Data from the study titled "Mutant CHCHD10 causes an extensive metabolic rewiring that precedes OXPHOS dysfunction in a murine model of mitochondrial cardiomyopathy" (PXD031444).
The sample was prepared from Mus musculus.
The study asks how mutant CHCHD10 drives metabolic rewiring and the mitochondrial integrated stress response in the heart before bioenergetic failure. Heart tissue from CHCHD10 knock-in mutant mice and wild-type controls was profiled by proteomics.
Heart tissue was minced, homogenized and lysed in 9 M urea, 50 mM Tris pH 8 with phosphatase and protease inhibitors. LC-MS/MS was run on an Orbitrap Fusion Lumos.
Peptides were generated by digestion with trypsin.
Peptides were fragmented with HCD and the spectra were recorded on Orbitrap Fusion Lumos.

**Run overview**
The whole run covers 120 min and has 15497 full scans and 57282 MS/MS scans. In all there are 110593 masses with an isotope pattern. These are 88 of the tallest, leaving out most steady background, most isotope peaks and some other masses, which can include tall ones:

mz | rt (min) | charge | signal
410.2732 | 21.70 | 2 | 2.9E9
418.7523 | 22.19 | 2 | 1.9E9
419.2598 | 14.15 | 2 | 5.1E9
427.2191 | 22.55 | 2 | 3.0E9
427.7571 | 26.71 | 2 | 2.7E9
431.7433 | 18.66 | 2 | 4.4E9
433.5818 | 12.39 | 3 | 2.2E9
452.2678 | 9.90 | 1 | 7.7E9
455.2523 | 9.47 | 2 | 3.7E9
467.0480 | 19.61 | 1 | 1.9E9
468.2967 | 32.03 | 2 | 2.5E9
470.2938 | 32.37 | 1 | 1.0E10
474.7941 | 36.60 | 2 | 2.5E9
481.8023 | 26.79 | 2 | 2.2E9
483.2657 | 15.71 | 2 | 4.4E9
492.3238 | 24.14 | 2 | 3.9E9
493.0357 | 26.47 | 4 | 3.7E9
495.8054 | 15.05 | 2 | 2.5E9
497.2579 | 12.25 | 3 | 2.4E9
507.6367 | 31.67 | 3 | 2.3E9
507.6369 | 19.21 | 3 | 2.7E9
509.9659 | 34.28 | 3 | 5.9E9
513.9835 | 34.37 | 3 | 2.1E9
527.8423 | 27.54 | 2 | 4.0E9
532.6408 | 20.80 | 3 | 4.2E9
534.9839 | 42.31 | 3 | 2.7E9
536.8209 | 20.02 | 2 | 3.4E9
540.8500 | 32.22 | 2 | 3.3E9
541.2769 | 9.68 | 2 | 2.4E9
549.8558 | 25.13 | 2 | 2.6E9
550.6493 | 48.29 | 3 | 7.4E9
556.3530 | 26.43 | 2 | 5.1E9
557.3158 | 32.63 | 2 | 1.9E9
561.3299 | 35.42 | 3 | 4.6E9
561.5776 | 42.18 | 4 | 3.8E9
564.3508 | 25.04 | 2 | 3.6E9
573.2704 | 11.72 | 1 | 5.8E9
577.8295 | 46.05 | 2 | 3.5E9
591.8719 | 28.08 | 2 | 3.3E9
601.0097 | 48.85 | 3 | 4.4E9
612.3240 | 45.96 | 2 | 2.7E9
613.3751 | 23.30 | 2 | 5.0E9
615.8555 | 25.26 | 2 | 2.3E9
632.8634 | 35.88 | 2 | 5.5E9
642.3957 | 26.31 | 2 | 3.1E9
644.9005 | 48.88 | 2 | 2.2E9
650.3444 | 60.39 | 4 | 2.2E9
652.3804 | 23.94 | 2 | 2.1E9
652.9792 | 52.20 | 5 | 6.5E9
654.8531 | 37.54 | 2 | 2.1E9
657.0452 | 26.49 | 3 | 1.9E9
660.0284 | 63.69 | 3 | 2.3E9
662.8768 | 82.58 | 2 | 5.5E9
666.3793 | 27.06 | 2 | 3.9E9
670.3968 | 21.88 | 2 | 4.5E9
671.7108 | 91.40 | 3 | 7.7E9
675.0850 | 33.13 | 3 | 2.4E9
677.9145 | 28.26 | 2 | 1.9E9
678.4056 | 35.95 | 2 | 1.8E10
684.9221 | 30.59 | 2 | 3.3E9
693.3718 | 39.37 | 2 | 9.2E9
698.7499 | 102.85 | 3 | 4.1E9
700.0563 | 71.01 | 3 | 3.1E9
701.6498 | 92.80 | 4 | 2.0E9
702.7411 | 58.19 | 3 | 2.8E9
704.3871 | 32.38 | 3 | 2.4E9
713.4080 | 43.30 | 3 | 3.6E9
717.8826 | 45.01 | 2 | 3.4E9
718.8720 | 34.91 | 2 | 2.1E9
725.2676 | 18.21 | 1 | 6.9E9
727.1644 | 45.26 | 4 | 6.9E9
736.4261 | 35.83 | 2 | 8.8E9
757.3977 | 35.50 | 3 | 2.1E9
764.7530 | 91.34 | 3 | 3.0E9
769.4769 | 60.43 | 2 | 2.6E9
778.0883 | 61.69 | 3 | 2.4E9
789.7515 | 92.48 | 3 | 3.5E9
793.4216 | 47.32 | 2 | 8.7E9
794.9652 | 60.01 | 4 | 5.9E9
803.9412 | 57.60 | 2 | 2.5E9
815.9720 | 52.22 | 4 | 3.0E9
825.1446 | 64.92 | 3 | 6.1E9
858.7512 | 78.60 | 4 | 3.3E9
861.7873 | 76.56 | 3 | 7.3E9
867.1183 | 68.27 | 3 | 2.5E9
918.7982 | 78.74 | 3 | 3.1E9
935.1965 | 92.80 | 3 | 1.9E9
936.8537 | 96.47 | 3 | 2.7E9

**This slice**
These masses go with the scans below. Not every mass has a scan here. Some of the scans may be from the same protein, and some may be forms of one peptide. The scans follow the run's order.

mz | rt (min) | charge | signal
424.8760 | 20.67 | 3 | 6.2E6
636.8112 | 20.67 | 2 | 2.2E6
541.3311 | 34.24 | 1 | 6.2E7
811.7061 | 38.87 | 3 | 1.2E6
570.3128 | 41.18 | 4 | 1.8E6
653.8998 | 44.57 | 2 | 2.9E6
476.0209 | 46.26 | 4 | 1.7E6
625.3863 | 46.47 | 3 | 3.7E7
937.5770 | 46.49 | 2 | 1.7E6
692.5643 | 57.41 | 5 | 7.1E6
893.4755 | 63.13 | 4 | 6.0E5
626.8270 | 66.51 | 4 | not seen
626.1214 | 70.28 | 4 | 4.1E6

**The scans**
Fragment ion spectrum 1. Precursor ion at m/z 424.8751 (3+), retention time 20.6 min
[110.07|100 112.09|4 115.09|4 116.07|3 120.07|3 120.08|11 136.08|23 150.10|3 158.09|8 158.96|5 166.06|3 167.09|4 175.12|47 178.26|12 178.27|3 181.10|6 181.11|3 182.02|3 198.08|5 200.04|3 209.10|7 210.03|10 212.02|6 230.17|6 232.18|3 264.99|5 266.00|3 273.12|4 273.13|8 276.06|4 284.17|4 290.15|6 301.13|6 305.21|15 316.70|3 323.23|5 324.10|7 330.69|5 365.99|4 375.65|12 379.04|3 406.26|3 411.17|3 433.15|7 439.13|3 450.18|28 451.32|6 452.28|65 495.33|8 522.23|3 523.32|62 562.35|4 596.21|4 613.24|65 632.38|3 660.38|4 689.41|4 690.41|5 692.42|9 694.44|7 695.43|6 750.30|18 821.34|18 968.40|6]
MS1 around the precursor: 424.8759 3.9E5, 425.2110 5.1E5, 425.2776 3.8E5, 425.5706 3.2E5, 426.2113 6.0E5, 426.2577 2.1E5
Identified fragments:
y1 +R: 175.12
y2 +D: 290.15
y3 +C[Carbamidomethyl]: 450.18
y4 +Y: 613.24
y5 +H: 750.30
y5^2: 375.65
y6 +A: 821.34
y6^2: 411.17
b1 +[TMTpro]-F: 452.28
b2 +A: 523.32
b3 +H: 660.38
b3^2: 330.69
y1-17: 158.09
y2-17: 273.12
y3-17: 433.15
y4-17: 596.21
a2: 495.33
a3: 632.38
internal AH-28: 181.11
internal AH: 209.10
internal HY-28: 273.13
internal C[Carbamidomethyl]D: 276.06
internal HY: 301.13
internal YC[Carbamidomethyl]: 324.10
internal YC[Carbamidomethyl]D: 439.13
imm(H): 110.07
imm(R-17): 112.09
imm(F): 120.08
imm(Y): 136.08
cleaved tag: 305.21
Best hit: [TMTpro]-FAHYC[Carbamidomethyl]DR
P(correct): 99%

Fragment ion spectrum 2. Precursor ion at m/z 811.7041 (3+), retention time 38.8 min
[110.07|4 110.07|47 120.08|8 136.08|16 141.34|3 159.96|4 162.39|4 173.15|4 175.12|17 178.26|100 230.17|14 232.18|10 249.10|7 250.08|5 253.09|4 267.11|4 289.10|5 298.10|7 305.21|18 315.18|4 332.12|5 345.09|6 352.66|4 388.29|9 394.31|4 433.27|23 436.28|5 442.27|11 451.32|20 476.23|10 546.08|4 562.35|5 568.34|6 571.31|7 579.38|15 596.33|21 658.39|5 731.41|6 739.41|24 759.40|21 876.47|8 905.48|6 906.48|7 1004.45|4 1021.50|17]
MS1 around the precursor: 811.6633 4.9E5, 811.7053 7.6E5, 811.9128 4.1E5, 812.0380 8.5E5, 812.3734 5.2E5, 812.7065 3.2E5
Identified fragments:
y1 +K[TMTpro]: 451.32
y2 +Q: 579.38
y3 +C[Carbamidomethyl]: 739.41
y4 +H: 876.47
b1 +[TMTpro]-Q: 433.27
b2 +Y: 596.33
b3 +Y: 759.40
b5 +FD: 1021.50
y2-17: 562.35
a2: 568.34
a3: 731.41
internal EH-18: 249.10
internal EH: 267.11
internal C[Carbamidomethyl]Q: 289.10
internal HC[Carbamidomethyl]: 298.10
imm(H): 110.07
imm(F): 120.08
imm(Y): 136.08
cleaved tag: 305.21
Best hit: [TMTpro]-QYYFDC[Carbamidomethyl]SC[Carbamidomethyl]EHC[Carbamidomethyl]QK[TMTpro]
P(correct): 99%

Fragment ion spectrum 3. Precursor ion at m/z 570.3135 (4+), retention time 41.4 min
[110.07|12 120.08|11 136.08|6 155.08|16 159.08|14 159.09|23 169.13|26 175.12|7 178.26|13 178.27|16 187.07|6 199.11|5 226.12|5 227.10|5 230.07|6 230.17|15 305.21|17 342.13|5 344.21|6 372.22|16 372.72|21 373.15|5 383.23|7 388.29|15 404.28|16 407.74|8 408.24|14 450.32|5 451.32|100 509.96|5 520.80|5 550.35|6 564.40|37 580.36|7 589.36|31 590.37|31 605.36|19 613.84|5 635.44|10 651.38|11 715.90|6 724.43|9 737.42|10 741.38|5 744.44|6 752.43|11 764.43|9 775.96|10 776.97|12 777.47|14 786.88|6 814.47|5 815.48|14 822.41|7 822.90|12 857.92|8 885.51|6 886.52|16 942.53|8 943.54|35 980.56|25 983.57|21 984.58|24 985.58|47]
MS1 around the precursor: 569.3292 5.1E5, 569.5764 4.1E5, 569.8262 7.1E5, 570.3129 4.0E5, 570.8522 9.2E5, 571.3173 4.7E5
Identified fragments:
y1 +K[TMTpro]: 451.32
y2 +I: 564.40
y3 +A: 635.44
b2 +DA: 187.07
b3 +W: 373.15
b10^2: 786.88
b11^2 +A: 822.41
b12^2 +A: 857.92
a2: 159.08
imm(H): 110.07
imm(W): 159.09
cleaved tag: 305.21
b11^2 isotope: 822.90
Best hit: DAWLNHK[TMTpro]NEC[Carbamidomethyl]AAIK[TMTpro]
P(correct): 80%
Also possible: other [20%]

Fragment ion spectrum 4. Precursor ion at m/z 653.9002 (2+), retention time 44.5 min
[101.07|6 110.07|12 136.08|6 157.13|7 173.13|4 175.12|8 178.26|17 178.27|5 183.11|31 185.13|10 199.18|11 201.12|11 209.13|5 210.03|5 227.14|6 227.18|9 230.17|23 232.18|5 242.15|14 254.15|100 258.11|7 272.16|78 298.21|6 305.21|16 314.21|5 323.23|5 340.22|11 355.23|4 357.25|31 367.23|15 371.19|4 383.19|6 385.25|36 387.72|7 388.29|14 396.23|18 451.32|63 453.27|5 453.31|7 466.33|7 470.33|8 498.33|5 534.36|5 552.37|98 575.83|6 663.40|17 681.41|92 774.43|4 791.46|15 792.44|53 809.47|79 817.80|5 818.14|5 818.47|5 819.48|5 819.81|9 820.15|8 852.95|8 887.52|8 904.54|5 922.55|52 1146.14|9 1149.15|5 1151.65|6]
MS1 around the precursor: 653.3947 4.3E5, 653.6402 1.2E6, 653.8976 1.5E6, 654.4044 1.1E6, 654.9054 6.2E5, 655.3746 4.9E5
Identified fragments:
y1 +K[TMTpro]: 451.32
y2 +T: 552.37
y3 +E: 681.41
y4 +Q: 809.47
y5 +L: 922.55
b2 +LS: 201.12
b3 +A: 272.16
b4 +L: 385.25
b5 +L: 498.33
y2-18: 534.36
y3-18: 663.40
y4-18: 791.46
y4-17: 792.44
y4-18^2: 396.23
y5-18: 904.54
y5-17^2: 453.27
b2-18: 183.11
b3-18: 254.15
b4-18: 367.23
a2: 173.13
a4: 357.25
a5: 470.33
internal AL-28: 157.13
internal AL: 185.13
internal LL-28: 199.18
internal LL: 227.18
internal LQ: 242.15
internal QE: 258.11
internal ALL: 298.21
internal LLQ: 355.23
internal LQE: 371.19
imm(Q): 101.07
cleaved tag: 305.21
Best hit: LSALLQETK[TMTpro]
P(correct): 99%

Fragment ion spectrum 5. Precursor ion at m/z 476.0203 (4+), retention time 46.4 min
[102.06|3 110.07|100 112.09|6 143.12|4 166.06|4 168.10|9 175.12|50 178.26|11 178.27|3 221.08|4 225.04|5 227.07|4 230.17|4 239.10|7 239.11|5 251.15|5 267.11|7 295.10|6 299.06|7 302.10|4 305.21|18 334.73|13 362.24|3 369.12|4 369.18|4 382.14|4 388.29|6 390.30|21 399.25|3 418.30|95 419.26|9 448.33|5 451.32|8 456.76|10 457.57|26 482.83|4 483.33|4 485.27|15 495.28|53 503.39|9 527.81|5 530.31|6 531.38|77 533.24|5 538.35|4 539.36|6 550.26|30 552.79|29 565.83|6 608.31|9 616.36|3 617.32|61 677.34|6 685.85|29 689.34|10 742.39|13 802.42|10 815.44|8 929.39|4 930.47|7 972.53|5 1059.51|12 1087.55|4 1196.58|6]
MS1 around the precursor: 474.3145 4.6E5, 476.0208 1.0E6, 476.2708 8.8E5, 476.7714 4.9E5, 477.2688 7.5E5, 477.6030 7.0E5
Identified fragments:
y1 +R: 175.12
y4 +PYD: 550.26
y8^2: 495.28
y9^2 +D: 552.79
y10^2 +E: 617.32
y11^2 +H: 685.85
y11^3: 457.57
y12^2 +I: 742.39
b1 +[TMTpro]-L: 418.30
b2 +I: 531.38
b3^2 +H: 334.73
b4^2 +E: 399.25
b5^2 +D: 456.76
b6^2 +G: 485.27
y4-17: 533.24
y5-17: 689.34
y6-17: 802.42
y8-17: 972.53
y9-17: 1087.55
y10-18^2: 608.31
a1: 390.30
a2: 503.39
internal HE-28: 239.11
internal IH: 251.15
internal HE: 267.11
internal EDG: 302.10
internal HED: 382.14
internal IRPY: 530.31
imm(E): 102.06
imm(H): 110.07
imm(R-17): 112.09
cleaved tag: 305.21
Best hit: [TMTpro]-LIHEDGIIRPYDR
P(correct): 99%

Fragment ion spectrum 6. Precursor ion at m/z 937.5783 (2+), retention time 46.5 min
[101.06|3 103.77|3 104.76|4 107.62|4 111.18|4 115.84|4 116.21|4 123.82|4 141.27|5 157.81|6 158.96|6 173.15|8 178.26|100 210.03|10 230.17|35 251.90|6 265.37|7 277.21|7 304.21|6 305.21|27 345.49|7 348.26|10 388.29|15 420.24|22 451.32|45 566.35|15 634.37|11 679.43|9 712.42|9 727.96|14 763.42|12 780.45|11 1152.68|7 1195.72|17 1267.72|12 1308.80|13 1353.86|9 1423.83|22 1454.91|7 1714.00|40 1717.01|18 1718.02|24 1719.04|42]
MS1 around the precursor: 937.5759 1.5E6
Identified fragments:
y1 +K[TMTpro]: 451.32
y2 +D: 566.35
y3 +I: 679.43
y6 +LEK[TMTpro]: 1353.86
y7 +T: 1454.91
y7^2: 727.96
b1 +[TMTpro]-D: 420.24
b3 +TL: 634.37
b4 +E: 763.42
b5 +K[TMTpro]: 1195.72
b6 +I: 1308.80
b7 +D: 1423.83
b7^2: 712.42
cleaved tag: 305.21
Best hit: [TMTpro]-DTLEK[TMTpro]IDK[TMTpro]
P(correct): 99%

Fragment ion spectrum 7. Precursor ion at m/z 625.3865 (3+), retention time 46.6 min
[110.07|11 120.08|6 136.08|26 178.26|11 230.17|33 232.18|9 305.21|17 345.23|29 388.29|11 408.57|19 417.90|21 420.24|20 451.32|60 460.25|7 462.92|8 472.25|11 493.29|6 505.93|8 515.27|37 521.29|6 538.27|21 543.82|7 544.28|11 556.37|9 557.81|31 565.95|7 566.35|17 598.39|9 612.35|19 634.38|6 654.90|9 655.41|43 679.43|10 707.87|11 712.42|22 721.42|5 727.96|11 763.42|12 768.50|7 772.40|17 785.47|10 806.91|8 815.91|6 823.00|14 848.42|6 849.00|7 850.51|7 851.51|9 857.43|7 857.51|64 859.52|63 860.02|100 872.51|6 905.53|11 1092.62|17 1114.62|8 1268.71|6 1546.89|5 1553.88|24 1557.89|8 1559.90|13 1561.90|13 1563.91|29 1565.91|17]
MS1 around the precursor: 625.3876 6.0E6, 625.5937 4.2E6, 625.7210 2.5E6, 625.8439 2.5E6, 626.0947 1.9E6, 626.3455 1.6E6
Same neutral mass as scan 6, in a different charge state and at about the same time. The peaks in common include scan 6's b1, b3, b4, b7^2, y1, y2, y3 and y7^2.
Identified fragments:
y1 +K[TMTpro]: 451.32
y2 +D: 566.35
y3 +I: 679.43
y4^2 +K[TMTpro]: 556.37
y7^2 +TLE: 727.96
b1 +[TMTpro]-D: 420.24
b2 +T: 521.29
b3 +L: 634.38
b4 +E: 763.42
b6^2 +K[TMTpro]I: 654.90
b7^2 +D: 712.42
a2: 493.29
cleaved tag: 305.21
Best hit: [TMTpro]-DTLEK[TMTpro]IDK[TMTpro]
P(correct): 99%

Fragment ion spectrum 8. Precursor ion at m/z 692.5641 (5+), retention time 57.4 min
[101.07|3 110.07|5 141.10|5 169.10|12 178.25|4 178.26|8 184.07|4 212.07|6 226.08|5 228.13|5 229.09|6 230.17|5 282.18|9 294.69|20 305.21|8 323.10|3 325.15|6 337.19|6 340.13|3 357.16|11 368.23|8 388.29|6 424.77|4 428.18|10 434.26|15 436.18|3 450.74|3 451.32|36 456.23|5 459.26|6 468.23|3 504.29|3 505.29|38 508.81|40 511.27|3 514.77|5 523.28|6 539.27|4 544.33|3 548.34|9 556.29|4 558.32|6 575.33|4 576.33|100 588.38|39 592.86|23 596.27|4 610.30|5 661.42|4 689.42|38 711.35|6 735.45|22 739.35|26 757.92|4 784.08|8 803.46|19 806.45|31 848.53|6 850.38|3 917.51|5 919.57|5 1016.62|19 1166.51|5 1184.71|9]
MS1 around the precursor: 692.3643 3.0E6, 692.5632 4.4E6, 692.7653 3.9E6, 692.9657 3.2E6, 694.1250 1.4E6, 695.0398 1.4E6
Identified fragments:
y1 +K[TMTpro]: 451.32
y2 +H: 588.38
y2^2: 294.69
y3 +F: 735.45
y3^2: 368.23
y4 +L: 848.53
y4^2: 424.77
y5 +A: 919.57
y6 +P: 1016.62
y6^2: 508.81
y7^2 +A: 544.33
y8 +P: 1184.71
y8^2: 592.86
y11^2 +SNE: 757.92
y12^2 +P: 806.45
b1 +[TMTpro]-E: 434.26
b2 +A: 505.29
b3 +A: 576.33
b4 +L: 689.42
b5 +N: 803.46
b6 +N: 917.51
b3-18: 558.32
a3: 548.34
a4: 661.42
internal PA-28: 141.10
internal PA: 169.10
internal LN: 228.13
internal NN: 229.09
internal PAL: 282.18
internal PAPA: 337.19
internal EPSN: 428.18
internal PSNEPA: 596.27
imm(Q): 101.07
imm(H): 110.07
cleaved tag: 305.21
Best hit: [TMTpro]-EAALNNQPM[Oxidation]QVMAEPSNEPAPALFHK[TMTpro]
P(correct): 50%
Also possible: [TMTpro]-EAALNNQPMQVM[Oxidation]AEPSNEPAPALFHK[TMTpro] [50%]
Too few site-determining ions to place the modification firmly.

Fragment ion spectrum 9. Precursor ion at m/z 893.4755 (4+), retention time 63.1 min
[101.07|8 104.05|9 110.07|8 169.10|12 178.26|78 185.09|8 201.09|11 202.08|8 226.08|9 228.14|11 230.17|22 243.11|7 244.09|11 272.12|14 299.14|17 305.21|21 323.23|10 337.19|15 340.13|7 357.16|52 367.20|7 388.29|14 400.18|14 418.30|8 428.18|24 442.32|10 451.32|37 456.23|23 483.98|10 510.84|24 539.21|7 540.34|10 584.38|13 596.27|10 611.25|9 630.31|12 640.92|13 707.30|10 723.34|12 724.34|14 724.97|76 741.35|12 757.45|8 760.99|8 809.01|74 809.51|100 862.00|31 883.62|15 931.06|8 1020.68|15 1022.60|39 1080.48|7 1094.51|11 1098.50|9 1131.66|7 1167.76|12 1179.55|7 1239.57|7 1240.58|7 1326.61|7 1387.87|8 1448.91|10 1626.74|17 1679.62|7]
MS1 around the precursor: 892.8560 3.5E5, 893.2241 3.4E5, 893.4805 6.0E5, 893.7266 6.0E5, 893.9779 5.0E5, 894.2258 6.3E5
Identified fragments:
y1 +K[TMTpro]: 451.32
y2 +K[TMTpro]: 883.62
y2^2: 442.32
y3 +H: 1020.68
y3^2: 510.84
y4 +F: 1167.76
y4^2: 584.38
y5^2 +L: 640.92
y7 +PA: 1448.91
y7^2: 724.97
y9^2 +PA: 809.01
y13^2: 1022.60
b2 +EA: 201.09
b3 +A: 272.12
b7: 741.35
b4-18: 367.20
b6-17: 596.27
b7-18: 723.34
b10-17: 1080.48
b11-17: 1179.55
internal PA: 169.10
internal PS: 185.09
internal SN: 202.08
internal NE-18: 226.08
internal LN: 228.14
internal NQ: 243.11
internal NE: 244.09
internal PSN: 299.14
internal PAPA: 337.19
internal QPM: 357.16
internal EPSN: 428.18
internal PMQV: 456.23
imm(Q): 101.07
imm(M): 104.05
imm(H): 110.07
cleaved tag: 305.21
y9^2 isotope: 809.51
Best hit: EAALNNQPMQVMAEPSNEPAPALFHK[TMTpro]K[TMTpro]
P(correct): 90%

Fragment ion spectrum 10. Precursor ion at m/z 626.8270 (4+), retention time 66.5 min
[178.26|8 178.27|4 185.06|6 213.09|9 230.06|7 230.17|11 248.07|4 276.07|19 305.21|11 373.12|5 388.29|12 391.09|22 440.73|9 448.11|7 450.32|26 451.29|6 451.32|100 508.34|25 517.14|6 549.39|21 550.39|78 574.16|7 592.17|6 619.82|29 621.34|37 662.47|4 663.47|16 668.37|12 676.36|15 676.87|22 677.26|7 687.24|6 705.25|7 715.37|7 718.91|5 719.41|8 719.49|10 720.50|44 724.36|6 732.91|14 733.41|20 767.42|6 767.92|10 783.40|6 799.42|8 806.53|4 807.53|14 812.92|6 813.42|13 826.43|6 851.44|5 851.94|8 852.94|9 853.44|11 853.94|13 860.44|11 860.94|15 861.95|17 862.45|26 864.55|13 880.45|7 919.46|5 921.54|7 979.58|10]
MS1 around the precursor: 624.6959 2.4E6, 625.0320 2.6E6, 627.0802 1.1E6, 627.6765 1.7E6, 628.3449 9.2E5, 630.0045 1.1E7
Identified fragments:
y1 +K[TMTpro]: 451.32
y2 +G: 508.34
y3 +C[Carbamidomethyl]: 668.37
y4 +D: 783.40
y5 +P: 880.45
y5^2: 440.73
b8^2: 619.82
b9^2 +I: 676.36
b10^2 +L: 732.91
b11^2 +C[Carbamidomethyl]: 812.92
y5-18: 862.45
b12-17^2: 852.94
internal C[Carbamidomethyl]PD: 373.12
cleaved tag: 305.21
b9^2 isotope: 676.87
b10^2 isotope: 733.41
b12-17^2 isotope: 853.44
b12-17^2 2nd isotope: 853.94
Best hit: [TMTpro]-GFLTERDDILC[Carbamidomethyl]PDC[Carbamidomethyl]GK[TMTpro]
P(correct): 99%

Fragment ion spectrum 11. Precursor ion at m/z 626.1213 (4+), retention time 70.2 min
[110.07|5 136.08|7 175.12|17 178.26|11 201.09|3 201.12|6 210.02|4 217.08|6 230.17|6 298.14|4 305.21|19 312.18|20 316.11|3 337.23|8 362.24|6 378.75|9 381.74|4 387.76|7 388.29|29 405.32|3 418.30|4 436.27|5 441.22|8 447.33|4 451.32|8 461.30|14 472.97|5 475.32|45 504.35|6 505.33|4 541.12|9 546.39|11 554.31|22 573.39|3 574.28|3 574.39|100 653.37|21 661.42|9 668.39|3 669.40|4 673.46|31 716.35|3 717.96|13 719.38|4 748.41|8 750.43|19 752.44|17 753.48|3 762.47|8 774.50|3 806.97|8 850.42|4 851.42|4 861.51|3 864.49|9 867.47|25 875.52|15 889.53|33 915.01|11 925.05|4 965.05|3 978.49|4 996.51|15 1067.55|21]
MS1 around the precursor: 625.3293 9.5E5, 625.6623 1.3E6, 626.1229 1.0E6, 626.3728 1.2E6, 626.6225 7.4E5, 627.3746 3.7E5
Identified fragments:
y1 +R: 175.12
y2 +H: 312.18
y3 +E: 441.22
y4 +L: 554.31
y5 +V: 653.37
y6 +V: 752.44
y7 +D: 867.47
y8 +E: 996.51
y9 +A: 1067.55
y10^2 +K[TMTpro]: 750.43
y11^2 +I: 806.97
y12^2 +D: 864.49
y13^2 +T: 915.01
b1 +[TMTpro]-G: 362.24
b2 +L: 475.32
b3 +V: 574.39
b4 +V: 673.46
b5 +T: 774.50
b6 +D: 889.53
b8^2 +IK[TMTpro]: 717.96
b9^2 +A: 753.48
b11^2 +ED: 875.52
b12^2 +V: 925.05
y8-18: 978.49
a2: 447.33
a3: 546.39
internal AE: 201.09
internal VT: 201.12
internal TD: 217.08
internal AED: 316.11
internal K[TMTpro]A: 504.35
internal DIK[TMTpro]: 661.42
internal K[TMTpro]AED: 748.41
internal TDIK[TMTpro]: 762.47
imm(H): 110.07
cleaved tag: 305.21
Best hit: [TMTpro]-GLVVTDIK[TMTpro]AEDVVLEHR
P(correct): 99%

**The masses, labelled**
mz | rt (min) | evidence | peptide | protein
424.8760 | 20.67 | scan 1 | [TMTpro]-FAHYC[Carbamidomethyl]DR | Smyd1
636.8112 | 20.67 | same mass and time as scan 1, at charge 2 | [TMTpro]-FAHYC[Carbamidomethyl]DR | Smyd1
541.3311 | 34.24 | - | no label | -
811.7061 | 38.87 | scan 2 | [TMTpro]-QYYFDC[Carbamidomethyl]SC[Carbamidomethyl]EHC[Carbamidomethyl]QK[TMTpro] | Smyd1
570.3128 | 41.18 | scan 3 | DAWLNHK[TMTpro]NEC[Carbamidomethyl]AAIK[TMTpro] (uncertain) | Smyd1, if the peptide is right
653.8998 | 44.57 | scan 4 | LSALLQETK[TMTpro] | Uso1
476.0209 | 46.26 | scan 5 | [TMTpro]-LIHEDGIIRPYDR | Vps13c
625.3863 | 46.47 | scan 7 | [TMTpro]-DTLEK[TMTpro]IDK[TMTpro] | Smyd1
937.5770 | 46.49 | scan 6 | [TMTpro]-DTLEK[TMTpro]IDK[TMTpro] | Smyd1
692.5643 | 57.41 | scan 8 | [TMTpro]-EAALNNQPM[Oxidation]QVMAEPSNEPAPALFHK[TMTpro] (site uncertain) | Smyd1
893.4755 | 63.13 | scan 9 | EAALNNQPMQVMAEPSNEPAPALFHK[TMTpro]K[TMTpro] | Smyd1
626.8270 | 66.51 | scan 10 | [TMTpro]-GFLTERDDILC[Carbamidomethyl]PDC[Carbamidomethyl]GK[TMTpro] | Fhl2
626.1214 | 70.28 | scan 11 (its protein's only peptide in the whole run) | [TMTpro]-GLVVTDIK[TMTpro]AEDVVLEHR | Chid1 (rests on one peptide)

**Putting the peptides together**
- Scans 1, 2, 6, 7, 8 and 9: 5 peptides of Histone-lysine N-methyltransferase Smyd1 (Smyd1, P97443). These scans cover residues 70-76, 269-281, 311-318 and 463-489 of its 490 residues. Scan 3 may belong here too.